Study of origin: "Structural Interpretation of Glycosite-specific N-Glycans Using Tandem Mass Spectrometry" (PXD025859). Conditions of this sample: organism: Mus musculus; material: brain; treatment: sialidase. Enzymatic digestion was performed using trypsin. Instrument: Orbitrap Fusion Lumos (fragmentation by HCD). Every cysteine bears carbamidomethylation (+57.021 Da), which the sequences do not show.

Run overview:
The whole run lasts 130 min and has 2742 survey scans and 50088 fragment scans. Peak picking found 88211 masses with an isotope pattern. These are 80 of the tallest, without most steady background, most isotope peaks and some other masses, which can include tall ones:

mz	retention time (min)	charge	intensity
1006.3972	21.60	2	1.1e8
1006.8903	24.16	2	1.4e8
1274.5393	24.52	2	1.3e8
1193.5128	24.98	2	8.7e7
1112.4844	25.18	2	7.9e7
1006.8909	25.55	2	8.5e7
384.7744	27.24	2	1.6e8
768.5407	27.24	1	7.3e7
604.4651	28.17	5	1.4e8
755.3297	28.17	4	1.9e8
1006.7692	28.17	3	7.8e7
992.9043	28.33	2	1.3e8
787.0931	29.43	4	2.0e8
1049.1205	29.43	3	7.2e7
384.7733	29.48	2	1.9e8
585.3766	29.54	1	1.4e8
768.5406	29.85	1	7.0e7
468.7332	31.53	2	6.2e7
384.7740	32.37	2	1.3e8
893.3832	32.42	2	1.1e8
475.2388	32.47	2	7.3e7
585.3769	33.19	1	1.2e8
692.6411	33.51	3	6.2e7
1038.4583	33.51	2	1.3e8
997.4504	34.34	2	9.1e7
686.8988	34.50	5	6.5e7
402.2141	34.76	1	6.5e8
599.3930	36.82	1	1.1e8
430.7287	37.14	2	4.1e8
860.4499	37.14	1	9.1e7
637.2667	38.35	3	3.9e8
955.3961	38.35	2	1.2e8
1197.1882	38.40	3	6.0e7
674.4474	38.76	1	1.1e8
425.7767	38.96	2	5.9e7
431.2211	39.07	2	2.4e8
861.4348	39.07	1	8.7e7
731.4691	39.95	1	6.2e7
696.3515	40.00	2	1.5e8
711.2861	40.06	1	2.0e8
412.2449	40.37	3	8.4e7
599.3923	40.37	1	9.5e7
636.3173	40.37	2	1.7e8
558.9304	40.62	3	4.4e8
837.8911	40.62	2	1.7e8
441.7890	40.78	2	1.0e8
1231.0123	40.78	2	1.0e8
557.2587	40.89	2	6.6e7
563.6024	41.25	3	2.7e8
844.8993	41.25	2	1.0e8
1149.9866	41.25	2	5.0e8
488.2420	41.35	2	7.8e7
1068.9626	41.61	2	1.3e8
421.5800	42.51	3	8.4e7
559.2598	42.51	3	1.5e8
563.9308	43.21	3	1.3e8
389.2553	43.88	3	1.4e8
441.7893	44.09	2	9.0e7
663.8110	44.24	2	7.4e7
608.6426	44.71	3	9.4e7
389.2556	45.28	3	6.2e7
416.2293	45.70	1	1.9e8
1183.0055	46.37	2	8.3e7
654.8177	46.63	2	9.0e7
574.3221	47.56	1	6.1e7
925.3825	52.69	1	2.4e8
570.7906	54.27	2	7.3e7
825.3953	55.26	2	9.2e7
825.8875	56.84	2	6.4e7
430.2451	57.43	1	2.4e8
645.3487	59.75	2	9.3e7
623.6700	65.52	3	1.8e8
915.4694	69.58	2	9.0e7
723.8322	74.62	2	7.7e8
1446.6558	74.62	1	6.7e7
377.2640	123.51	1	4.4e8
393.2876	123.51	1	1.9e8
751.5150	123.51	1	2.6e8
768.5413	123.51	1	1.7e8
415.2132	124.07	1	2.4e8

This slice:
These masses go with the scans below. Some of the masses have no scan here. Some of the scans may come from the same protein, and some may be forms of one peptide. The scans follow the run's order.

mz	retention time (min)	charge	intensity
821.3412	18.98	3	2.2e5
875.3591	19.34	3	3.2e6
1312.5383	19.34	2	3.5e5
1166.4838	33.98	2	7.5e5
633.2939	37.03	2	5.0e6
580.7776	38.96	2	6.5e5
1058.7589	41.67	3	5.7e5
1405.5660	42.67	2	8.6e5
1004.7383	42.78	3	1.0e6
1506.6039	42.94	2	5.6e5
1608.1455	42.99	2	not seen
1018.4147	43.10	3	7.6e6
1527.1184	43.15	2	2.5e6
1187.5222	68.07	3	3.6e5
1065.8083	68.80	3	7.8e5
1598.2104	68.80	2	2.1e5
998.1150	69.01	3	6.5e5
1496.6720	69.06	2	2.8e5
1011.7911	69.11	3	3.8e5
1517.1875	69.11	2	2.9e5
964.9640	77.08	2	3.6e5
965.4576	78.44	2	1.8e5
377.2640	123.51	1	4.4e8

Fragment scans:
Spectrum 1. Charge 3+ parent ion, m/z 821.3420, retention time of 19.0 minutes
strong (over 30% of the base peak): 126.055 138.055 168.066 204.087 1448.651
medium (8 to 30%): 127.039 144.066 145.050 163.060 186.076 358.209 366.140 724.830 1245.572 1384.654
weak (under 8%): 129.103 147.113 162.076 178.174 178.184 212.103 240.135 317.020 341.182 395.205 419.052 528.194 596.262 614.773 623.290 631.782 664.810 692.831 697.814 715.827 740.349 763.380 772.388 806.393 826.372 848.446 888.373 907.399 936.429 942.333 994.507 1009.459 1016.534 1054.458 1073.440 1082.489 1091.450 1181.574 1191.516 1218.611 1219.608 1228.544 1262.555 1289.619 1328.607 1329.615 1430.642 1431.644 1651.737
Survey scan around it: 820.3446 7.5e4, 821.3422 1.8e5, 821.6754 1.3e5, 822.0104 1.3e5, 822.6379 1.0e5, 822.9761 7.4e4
What it could be:
1. SVAHNM[+15.9949]TMPNK with an N-glycan of about 1216 Da, composition not settled, probable
Fragment matches: y1 +K (147.113), y3 +PN (358.209), b4 (395.205), b8 (888.373), y1-18 (129.103), y3-17 (341.182), b3-18 (240.135), oxonium HexNAc fragment (138.055), oxonium HexNAc fragment (144.066), oxonium HexNAc-2H2O (168.066), oxonium HexNAc-H2O (186.076), oxonium HexNAc (204.087), oxonium HexHexNAc (366.140), oxonium Hex2HexNAc (528.194), Y0^2 (623.290), Y1^2 (724.830), Y2^2 (826.372), Y3^2 (907.399), Y0 (1245.572), Y1 (1448.651), Y2 (1651.737), int(PN) (212.103)

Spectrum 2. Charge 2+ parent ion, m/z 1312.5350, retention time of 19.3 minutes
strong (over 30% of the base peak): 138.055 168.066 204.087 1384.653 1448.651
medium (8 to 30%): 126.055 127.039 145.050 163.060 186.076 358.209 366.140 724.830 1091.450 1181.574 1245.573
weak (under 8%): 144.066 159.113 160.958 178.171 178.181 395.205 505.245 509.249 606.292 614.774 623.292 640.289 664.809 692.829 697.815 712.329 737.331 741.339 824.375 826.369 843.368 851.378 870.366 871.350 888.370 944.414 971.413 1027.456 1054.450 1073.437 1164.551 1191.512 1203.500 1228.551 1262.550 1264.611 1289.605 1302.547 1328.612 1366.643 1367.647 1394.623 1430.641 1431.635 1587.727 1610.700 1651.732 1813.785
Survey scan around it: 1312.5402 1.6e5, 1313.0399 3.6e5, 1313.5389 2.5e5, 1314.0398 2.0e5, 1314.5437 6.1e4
What it could be:
1. SVAHN[+1378.4757]MTM[+15.9949]PNK, probable
Fragment matches: y3 +PNK (358.209), y4 +M[+15.9949] (505.245), y5 +T (606.292), y6 +M (737.331), y7 +N (851.378), b4 (395.205), b5 +N (509.249), b6 +M (640.289), b7 +T (741.339), b8 +M[+15.9949] (888.370), y8-17 (971.413), b8-64 (824.375), b8-18 (870.366), b8-17 (871.350), a2 (159.113), oxonium HexNAc fragment (138.055), oxonium HexNAc fragment (144.066), oxonium HexNAc-2H2O (168.066), oxonium HexNAc-H2O (186.076), oxonium HexNAc (204.087), oxonium HexHexNAc (366.140), Y0^2 (623.292), Y1^2 (724.830), Y2^2 (826.369), Y0 (1245.573), Y1 (1448.651), Y2 (1651.732), Y3 (1813.785)

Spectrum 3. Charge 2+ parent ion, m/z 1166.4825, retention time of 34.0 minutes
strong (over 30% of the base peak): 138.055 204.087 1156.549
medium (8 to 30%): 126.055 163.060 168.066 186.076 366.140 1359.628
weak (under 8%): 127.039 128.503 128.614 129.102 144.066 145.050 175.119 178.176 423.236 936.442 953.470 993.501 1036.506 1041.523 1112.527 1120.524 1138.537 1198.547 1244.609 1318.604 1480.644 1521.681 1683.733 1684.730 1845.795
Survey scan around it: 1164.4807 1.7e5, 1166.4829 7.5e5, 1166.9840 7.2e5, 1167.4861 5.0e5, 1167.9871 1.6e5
What it could be:
1. DN[+1378.4757]TTVFTR, probable
Fragment matches: y1 +R (175.119), y3 +FT (423.236), oxonium HexNAc fragment (138.055), oxonium HexNAc fragment (144.066), oxonium HexNAc-2H2O (168.066), oxonium HexNAc-H2O (186.076), oxonium HexNAc (204.087), oxonium HexHexNAc (366.140), Y0 (953.470), Y1 (1156.549), Y2 (1359.628), Y3 (1521.681), Y4 (1683.733), Y5 (1845.795), Y4 iso1 (1684.730)

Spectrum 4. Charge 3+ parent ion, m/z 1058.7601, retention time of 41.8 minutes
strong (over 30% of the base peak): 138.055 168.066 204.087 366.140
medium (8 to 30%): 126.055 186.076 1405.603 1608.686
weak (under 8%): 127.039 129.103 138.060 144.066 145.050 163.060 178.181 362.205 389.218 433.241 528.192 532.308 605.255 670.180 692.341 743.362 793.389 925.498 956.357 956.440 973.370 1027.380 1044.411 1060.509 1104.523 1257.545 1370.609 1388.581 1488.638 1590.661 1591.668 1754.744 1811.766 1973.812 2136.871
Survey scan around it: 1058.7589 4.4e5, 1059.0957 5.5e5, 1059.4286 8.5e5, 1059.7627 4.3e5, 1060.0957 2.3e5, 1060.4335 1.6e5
What it could be:
1. DYGN[+1768.6395]YTCVATNK, probable
Fragment matches: y3 +TNK (362.205), y4 +A (433.241), y5 +V (532.308), y6 +C (692.341), y7 +T (793.389), b8 (973.370), b9 +A (1044.411), y1-18 (129.103), b8-17 (956.357), b9-17 (1027.380), oxonium HexNAc fragment (138.055), oxonium HexNAc fragment (144.066), oxonium HexNAc-2H2O (168.066), oxonium HexNAc-H2O (186.076), oxonium HexNAc (204.087), oxonium HexHexNAc (366.140), oxonium Hex2HexNAc (528.192), Y0 (1405.603), Y1 (1608.686), Y1+Fuc (1754.744), Y2 (1811.766), Y3 (1973.812)

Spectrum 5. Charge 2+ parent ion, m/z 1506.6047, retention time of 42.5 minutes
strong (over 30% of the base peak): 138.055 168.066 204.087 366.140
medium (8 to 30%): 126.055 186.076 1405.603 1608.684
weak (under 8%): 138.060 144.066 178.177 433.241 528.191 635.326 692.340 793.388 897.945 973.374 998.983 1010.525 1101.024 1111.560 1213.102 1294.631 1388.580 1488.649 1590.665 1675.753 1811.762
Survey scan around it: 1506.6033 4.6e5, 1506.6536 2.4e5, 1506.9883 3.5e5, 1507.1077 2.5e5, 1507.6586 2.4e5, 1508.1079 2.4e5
What it could be:
1. DYGNYTCVATNK, glycosylated (about 1607 Da of glycan, composition uncertain), probable
Fragment matches: y4 (433.241), y6 +CV (692.340), y7 +T (793.388), b8 (973.374), oxonium HexNAc fragment (138.055), oxonium HexNAc fragment (144.066), oxonium HexNAc-2H2O (168.066), oxonium HexNAc-H2O (186.076), oxonium HexNAc (204.087), oxonium HexHexNAc (366.140), oxonium Hex2HexNAc (528.191), Y0 (1405.603), Y1 (1608.684), Y2 (1811.762)

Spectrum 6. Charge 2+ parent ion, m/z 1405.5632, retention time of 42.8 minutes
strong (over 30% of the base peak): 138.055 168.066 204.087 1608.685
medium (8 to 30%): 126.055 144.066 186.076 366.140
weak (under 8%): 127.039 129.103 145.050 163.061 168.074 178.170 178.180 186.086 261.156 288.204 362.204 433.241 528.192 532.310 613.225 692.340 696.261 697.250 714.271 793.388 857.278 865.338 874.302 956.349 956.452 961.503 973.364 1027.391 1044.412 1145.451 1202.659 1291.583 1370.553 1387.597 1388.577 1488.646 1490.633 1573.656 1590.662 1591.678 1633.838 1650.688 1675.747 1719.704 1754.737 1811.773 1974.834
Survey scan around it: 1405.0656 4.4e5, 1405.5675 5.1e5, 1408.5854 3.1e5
What it could be:
1. DYGN[+1403.5073]YTCVATNK via the M+1 peak, probable
Fragment matches: y2 +NK (261.156), y3 +T (362.204), y4 +A (433.241), y5 +V (532.310), y6 +C (692.340), y7 +T (793.388), y8 +Y (956.452), b5 (613.225), b6 +T (714.271), b7 +C (874.302), b8 +V (973.364), b9 +A (1044.412), b10 +T (1145.451), y1-18 (129.103), b6-18 (696.261), b6-17 (697.250), b7-17 (857.278), b8-17 (956.349), b9-17 (1027.391), oxonium HexNAc fragment (138.055), oxonium HexNAc fragment (144.066), oxonium HexNAc-2H2O (168.066), oxonium HexNAc-H2O (186.076), oxonium HexNAc (204.087), oxonium HexHexNAc (366.140), oxonium Hex2HexNAc (528.192), Y1 (1608.685), Y1+Fuc (1754.737), Y2 (1811.773)

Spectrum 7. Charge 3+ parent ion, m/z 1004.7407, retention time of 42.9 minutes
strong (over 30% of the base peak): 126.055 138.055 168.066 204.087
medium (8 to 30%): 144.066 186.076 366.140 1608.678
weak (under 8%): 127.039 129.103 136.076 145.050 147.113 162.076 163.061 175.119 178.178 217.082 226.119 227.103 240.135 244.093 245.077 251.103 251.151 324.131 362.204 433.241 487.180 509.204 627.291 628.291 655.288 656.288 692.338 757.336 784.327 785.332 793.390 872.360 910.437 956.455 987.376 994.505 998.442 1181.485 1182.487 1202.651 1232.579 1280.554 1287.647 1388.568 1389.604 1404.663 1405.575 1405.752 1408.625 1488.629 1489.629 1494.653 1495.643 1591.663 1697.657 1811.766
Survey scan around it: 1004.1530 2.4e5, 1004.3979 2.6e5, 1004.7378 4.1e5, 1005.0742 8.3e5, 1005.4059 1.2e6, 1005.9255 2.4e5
What it could be:
1. DYGNYTCVATNK plus an N-glycan near 1607 Da; its composition is open, probable
Fragment matches: y1 +K (147.113), y3 +TN (362.204), y4 +A (433.241), y6 +CV (692.338), y7 +T (793.390), y8 +Y (956.455), y1-18 (129.103), a2 (251.103), oxonium HexNAc fragment (138.055), oxonium HexNAc fragment (144.066), oxonium HexNAc-2H2O (168.066), oxonium HexNAc-H2O (186.076), oxonium HexNAc (204.087), oxonium HexHexNAc (366.140), Y1 (1608.678), Y2 (1811.766), Y immonium (136.076)

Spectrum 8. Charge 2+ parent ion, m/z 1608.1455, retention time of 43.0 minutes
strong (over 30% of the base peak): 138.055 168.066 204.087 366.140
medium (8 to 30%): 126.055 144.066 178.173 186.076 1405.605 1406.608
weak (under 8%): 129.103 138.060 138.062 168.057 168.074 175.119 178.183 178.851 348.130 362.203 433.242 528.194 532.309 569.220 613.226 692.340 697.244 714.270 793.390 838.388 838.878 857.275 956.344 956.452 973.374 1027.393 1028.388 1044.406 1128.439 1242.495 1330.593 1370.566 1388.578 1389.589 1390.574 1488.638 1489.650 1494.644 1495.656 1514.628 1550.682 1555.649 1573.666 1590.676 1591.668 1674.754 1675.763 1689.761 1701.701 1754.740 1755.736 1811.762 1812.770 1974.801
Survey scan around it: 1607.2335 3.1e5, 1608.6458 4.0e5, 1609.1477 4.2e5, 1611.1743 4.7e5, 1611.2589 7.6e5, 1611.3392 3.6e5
What it could be:
1. DYGN[+1809.6661]YTCVATNK, probable
Fragment matches: y3 +TNK (362.203), y4 +A (433.242), y5 +V (532.309), y6 +C (692.340), y7 +T (793.390), y8 +Y (956.452), b5 (613.226), b6 +T (714.270), b8 +CV (973.374), b9 +A (1044.406), y1-18 (129.103), b6-17 (697.244), b7-17 (857.275), b8-17 (956.344), b9-17 (1027.393), b10-17 (1128.439), oxonium HexNAc fragment (138.055), oxonium HexNAc fragment (144.066), oxonium HexNAc-2H2O (168.066), oxonium HexNAc-H2O (186.076), oxonium HexNAc (204.087), oxonium HexHexNAc (366.140), oxonium Hex2HexNAc (528.194), Y0 (1405.605), Y1+Fuc (1754.740), Y2 (1811.762), b9-17 iso1 (1028.388), Y0 iso1 (1406.608), Y2 iso1 (1812.770)

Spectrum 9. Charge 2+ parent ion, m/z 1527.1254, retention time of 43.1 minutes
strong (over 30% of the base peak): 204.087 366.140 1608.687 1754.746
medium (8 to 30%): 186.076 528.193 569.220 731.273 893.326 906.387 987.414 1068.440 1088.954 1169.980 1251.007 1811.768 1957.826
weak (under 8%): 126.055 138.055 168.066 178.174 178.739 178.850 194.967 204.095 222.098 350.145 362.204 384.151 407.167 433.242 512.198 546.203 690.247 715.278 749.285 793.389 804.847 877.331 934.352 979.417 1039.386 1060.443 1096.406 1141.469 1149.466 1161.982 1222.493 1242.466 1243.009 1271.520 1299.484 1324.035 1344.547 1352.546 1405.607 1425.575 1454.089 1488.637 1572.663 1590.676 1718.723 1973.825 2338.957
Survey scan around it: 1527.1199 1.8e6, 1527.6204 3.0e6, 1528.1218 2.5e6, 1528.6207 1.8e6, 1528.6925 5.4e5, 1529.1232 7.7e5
What it could be:
1. DYGNYTCVATNK with an N-glycan of about 1648 Da, composition not settled, probable
Fragment matches: y3 +TNK (362.204), y4 +A (433.242), y7 +TCV (793.389), b11-17 (1242.466), oxonium HexNAc fragment (138.055), oxonium HexNAc-2H2O (168.066), oxonium HexNAc-H2O (186.076), oxonium HexNAc (204.087), oxonium HexHexNAc (366.140), oxonium HexHexNAcFuc (512.198), oxonium Hex2HexNAc (528.193), Y1^2 (804.847), Y2^2 (906.387), Y2+Fuc^2 (979.417), Y3^2 (987.414), Y4^2 (1068.440), Y5^2 (1149.466), Y0 (1405.607), Y1 (1608.687), Y1+Fuc (1754.746), Y2 (1811.768), Y2+Fuc (1957.826), Y3 (1973.825)

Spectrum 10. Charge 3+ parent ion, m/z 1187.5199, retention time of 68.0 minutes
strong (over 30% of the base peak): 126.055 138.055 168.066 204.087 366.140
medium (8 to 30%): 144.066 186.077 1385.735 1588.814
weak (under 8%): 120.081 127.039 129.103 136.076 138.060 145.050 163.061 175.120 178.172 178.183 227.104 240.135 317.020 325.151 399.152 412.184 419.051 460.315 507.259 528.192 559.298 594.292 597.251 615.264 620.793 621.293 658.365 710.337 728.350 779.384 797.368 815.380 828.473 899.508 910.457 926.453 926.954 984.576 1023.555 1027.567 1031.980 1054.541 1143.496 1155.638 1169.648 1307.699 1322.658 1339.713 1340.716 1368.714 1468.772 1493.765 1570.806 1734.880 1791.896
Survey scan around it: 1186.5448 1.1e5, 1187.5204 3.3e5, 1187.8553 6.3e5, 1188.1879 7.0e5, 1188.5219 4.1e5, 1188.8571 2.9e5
What it could be: no confident match

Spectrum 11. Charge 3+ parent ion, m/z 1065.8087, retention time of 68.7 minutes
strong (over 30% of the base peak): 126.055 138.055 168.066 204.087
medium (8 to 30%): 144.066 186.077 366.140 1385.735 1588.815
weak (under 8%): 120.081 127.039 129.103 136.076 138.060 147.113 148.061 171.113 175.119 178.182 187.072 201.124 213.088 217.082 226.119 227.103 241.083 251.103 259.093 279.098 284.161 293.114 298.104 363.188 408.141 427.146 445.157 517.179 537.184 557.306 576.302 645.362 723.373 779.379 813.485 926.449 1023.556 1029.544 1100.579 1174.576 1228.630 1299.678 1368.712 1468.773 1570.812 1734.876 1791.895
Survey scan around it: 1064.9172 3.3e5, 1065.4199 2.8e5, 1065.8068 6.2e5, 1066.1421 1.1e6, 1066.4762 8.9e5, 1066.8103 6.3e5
What it could be:
1. LSTLTFFN[+1809.6661]VSEK, probable
Fragment matches: y1 +K (147.113), y3 +SE (363.188), y5 +NV (576.302), y6 +F (723.373), b2 +LS (201.124), b9 (1023.556), y1-18 (129.103), b3-18 (284.161), b6-18 (645.362), oxonium HexNAc fragment (138.055), oxonium HexNAc fragment (144.066), oxonium HexNAc-2H2O (168.066), oxonium HexNAc-H2O (186.077), oxonium HexNAc (204.087), oxonium HexHexNAc (366.140), Y0 (1385.735), Y1 (1588.815), Y1+Fuc (1734.876), Y2 (1791.895), int(SE) (217.082), F immonium (120.081)

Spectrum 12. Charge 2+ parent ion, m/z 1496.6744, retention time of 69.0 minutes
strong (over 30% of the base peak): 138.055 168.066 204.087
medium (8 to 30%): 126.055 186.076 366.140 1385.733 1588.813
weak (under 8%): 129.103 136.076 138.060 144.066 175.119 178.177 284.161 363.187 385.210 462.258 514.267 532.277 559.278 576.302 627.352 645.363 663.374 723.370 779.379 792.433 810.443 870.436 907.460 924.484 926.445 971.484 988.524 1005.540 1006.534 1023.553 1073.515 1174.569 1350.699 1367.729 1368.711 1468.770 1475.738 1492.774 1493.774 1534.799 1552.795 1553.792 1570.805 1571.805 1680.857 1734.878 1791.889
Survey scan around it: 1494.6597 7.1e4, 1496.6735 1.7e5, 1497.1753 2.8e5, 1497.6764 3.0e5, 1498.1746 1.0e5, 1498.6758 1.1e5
What it could be:
1. LSTLTFFNVSEK, glycosylated (about 1607 Da of glycan, composition uncertain), probable
Fragment matches: y3 +SEK (363.187), y4 +V (462.258), y5 +N (576.302), y6 +F (723.370), y7 +F (870.436), y8 +T (971.484), b6 (663.374), b7 +F (810.443), b8 +N (924.484), b9 +V (1023.553), y1-18 (129.103), y5-17 (559.278), b3-18 (284.161), b6-18 (645.363), b7-18 (792.433), b8-17 (907.460), b9-18 (1005.540), b9-17 (1006.534), oxonium HexNAc fragment (138.055), oxonium HexNAc fragment (144.066), oxonium HexNAc-2H2O (168.066), oxonium HexNAc-H2O (186.076), oxonium HexNAc (204.087), oxonium HexHexNAc (366.140), Y0 (1385.733), Y1 (1588.813), Y1+Fuc (1734.878), Y2 (1791.889)

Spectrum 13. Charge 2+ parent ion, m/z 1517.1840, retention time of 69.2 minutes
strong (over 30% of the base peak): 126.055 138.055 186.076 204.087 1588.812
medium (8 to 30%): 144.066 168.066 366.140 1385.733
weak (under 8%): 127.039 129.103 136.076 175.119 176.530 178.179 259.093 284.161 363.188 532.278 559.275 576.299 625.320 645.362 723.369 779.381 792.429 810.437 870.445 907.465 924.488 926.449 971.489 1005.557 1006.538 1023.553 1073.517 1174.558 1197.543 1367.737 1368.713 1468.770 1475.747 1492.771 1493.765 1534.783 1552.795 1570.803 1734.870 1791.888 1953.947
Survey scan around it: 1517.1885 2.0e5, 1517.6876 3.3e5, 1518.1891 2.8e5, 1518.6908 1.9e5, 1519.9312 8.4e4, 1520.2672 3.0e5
What it could be:
1. LSTLTFFN[+1647.6132]VSEK, probable
Fragment matches: y3 +SEK (363.188), y5 +NV (576.299), y6 +F (723.369), y7 +F (870.445), y8 +T (971.489), b7 (810.437), b8 +N (924.488), b9 +V (1023.553), y1-18 (129.103), y5-17 (559.275), b3-18 (284.161), b6-18 (645.362), b7-18 (792.429), b8-17 (907.465), b9-18 (1005.557), b9-17 (1006.538), oxonium HexNAc fragment (138.055), oxonium HexNAc fragment (144.066), oxonium HexNAc-2H2O (168.066), oxonium HexNAc-H2O (186.076), oxonium HexNAc (204.087), oxonium HexHexNAc (366.140), Y0 (1385.733), Y1 (1588.812), Y1+Fuc (1734.870), Y2 (1791.888), Y3 (1953.947)

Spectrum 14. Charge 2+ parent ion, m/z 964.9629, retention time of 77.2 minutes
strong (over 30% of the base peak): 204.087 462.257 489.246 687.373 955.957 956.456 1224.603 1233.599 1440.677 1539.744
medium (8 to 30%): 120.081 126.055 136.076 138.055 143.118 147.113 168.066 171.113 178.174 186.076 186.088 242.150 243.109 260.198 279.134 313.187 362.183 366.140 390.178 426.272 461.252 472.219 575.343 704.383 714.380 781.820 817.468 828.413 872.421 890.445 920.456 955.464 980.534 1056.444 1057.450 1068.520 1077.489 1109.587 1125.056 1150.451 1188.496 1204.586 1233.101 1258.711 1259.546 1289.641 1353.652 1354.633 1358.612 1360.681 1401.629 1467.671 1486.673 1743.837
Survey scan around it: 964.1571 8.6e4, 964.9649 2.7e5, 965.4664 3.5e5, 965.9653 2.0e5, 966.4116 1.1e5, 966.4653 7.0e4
What it could be:
1. GQGFVSEDEYLEISDIK, confident
Fragment matches: y1 +K (147.113), y2 +I (260.198), y4 +SD (462.257), y5 +I (575.343), y6 +E (704.383), y7 +L (817.468), y8 +Y (980.534), y10 +DE (1224.603), y11 +E (1353.652), y12 +S (1440.677), y13 +V (1539.744), y15 +GF (1743.837), y15^2 (872.421), b2 +GQ (186.088), b3 +G (243.109), b4 +F (390.178), b5 +V (489.246), b13 (1467.671), b5-17 (472.219), a4 (362.183), a5 (461.252), precursor-18^2 (955.957), precursor-17^2 (956.456), F immonium (120.081), Y immonium (136.076)

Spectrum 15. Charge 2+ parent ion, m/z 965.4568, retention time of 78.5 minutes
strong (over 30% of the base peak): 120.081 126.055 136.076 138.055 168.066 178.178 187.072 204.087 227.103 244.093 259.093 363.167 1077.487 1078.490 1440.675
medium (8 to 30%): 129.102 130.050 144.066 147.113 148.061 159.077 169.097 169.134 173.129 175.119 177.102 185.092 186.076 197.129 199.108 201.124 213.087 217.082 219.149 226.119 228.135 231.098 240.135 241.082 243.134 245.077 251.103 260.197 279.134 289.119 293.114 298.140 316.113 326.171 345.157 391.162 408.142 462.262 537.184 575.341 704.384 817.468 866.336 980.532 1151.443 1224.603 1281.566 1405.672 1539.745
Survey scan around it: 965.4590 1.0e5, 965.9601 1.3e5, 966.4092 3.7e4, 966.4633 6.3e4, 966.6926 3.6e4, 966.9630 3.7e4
Against scan 14, this peptide measures about 0.99 Da heavier. Shared peaks include scan 14's y2, y5, y6, y7, y8, y10, y12 and y13. Shifted by that mass: scan 14's b2 to 187.072, b3 to 244.093, b4 to 391.162.
What it could be:
1. GQ[+0.9840]GFVSEDEYLEISDIK, confident
Fragment matches: y1 +K (147.113), y2 +I (260.197), y5 +ISD (575.341), y6 +E (704.384), y7 +L (817.468), y8 +Y (980.532), y10 +DE (1224.603), y12 +SE (1440.675), y13 +V (1539.745), b2 +GQ[+0.9840] (187.072), b3 +G (244.093), b4 +F (391.162), y1-18 (129.102), a2 (159.077), a4 (363.167), int(DEY) (408.142), int(EDEY) (537.184), F immonium (120.081), Y immonium (136.076)

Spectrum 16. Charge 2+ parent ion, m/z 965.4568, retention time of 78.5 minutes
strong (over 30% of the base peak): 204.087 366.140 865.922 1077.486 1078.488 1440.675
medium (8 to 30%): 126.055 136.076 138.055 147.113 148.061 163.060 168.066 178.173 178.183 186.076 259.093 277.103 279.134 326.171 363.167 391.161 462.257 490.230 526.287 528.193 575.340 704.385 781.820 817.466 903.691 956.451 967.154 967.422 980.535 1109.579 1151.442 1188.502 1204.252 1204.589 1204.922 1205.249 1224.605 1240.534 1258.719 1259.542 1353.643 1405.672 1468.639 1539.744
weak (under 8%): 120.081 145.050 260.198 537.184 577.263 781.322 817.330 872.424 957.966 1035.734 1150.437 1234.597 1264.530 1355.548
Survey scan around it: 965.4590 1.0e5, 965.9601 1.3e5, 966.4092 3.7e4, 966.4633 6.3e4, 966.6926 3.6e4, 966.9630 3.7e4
The same precursor as scan 15 and at about the same time. Shared peaks include that scan's y2, y5, y6, y7, y8, y10, y12 and y13.
What it could be:
1. GQ[+0.9840]GFVSEDEYLEISDIK, confident
Fragment matches: y1 +K (147.113), y2 +I (260.198), y4 +SD (462.257), y5 +I (575.340), y6 +E (704.385), y7 +L (817.466), y8 +Y (980.535), y9 +E (1109.579), y10 +D (1224.605), y11 +E (1353.643), y12 +S (1440.675), y13 +V (1539.744), y15^2 +GF (872.424), b4 (391.161), b5 +V (490.230), b6 +S (577.263), b13 (1468.639), a4 (363.167), precursor-18^2 (956.451), int(EDEY) (537.184), F immonium (120.081), Y immonium (136.076)

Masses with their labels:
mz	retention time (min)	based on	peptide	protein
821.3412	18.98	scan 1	SVAHNM[+15.9949]TMPNK plus an N-glycan near 1216 Da; its composition is open	Gabra1 (or a close relative)
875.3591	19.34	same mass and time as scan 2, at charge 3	SVAHN[+1378.4757]MTM[+15.9949]PNK	Gabra1 (or a close relative)
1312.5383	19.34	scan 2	SVAHN[+1378.4757]MTM[+15.9949]PNK	Gabra1 (or a close relative)
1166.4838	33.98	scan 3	DN[+1378.4757]TTVFTR	Gabra1
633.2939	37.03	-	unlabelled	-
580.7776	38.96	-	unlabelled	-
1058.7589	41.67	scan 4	DYGN[+1768.6395]YTCVATNK	OPCML
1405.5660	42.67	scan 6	DYGN[+1403.5073]YTCVATNK via the M+1 peak	OPCML
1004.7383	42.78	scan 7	DYGNYTCVATNK carrying about 1607 Da of N-glycan of unsettled composition	OPCML
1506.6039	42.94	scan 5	DYGNYTCVATNK plus an N-glycan near 1607 Da; its composition is open	OPCML
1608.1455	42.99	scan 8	DYGN[+1809.6661]YTCVATNK	OPCML
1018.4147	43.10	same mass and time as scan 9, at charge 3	DYGNYTCVATNK with an N-glycan of about 1648 Da, composition not settled	OPCML
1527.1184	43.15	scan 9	DYGNYTCVATNK plus an N-glycan near 1648 Da; its composition is open	OPCML
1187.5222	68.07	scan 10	unlabelled	-
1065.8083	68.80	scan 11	LSTLTFFN[+1809.6661]VSEK	OPCML
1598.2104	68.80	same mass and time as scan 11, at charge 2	LSTLTFFN[+1809.6661]VSEK	OPCML
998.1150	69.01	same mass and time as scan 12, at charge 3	LSTLTFFNVSEK carrying about 1607 Da of N-glycan of unsettled composition	OPCML
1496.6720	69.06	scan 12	LSTLTFFNVSEK with an N-glycan of about 1607 Da, composition not settled	OPCML
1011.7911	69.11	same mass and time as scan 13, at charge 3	LSTLTFFN[+1647.6132]VSEK	OPCML
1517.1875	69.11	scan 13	LSTLTFFN[+1647.6132]VSEK	OPCML
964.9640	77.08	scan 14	GQGFVSEDEYLEISDIK	OPCML
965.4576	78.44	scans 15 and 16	GQ[+0.9840]GFVSEDEYLEISDIK	OPCML
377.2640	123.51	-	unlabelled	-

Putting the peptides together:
- Scans 1, 2 and 3: 2 peptides of Gamma-aminobutyric acid receptor subunit alpha-1 (Gabra1, P62812). These scans cover residues 36-43 and 133-143 of its 455 residues. 1 of the peptides could also come from a close relative.
- Scans 4, 5, 6, 7, 8, 9, 11, 12, 13, 14, 15 and 16: 3 peptides of Opioid-binding protein/cell adhesion molecule (OPCML, P11834, Bos taurus). These scans cover residues 177-193 and 278-301 of its 345 residues.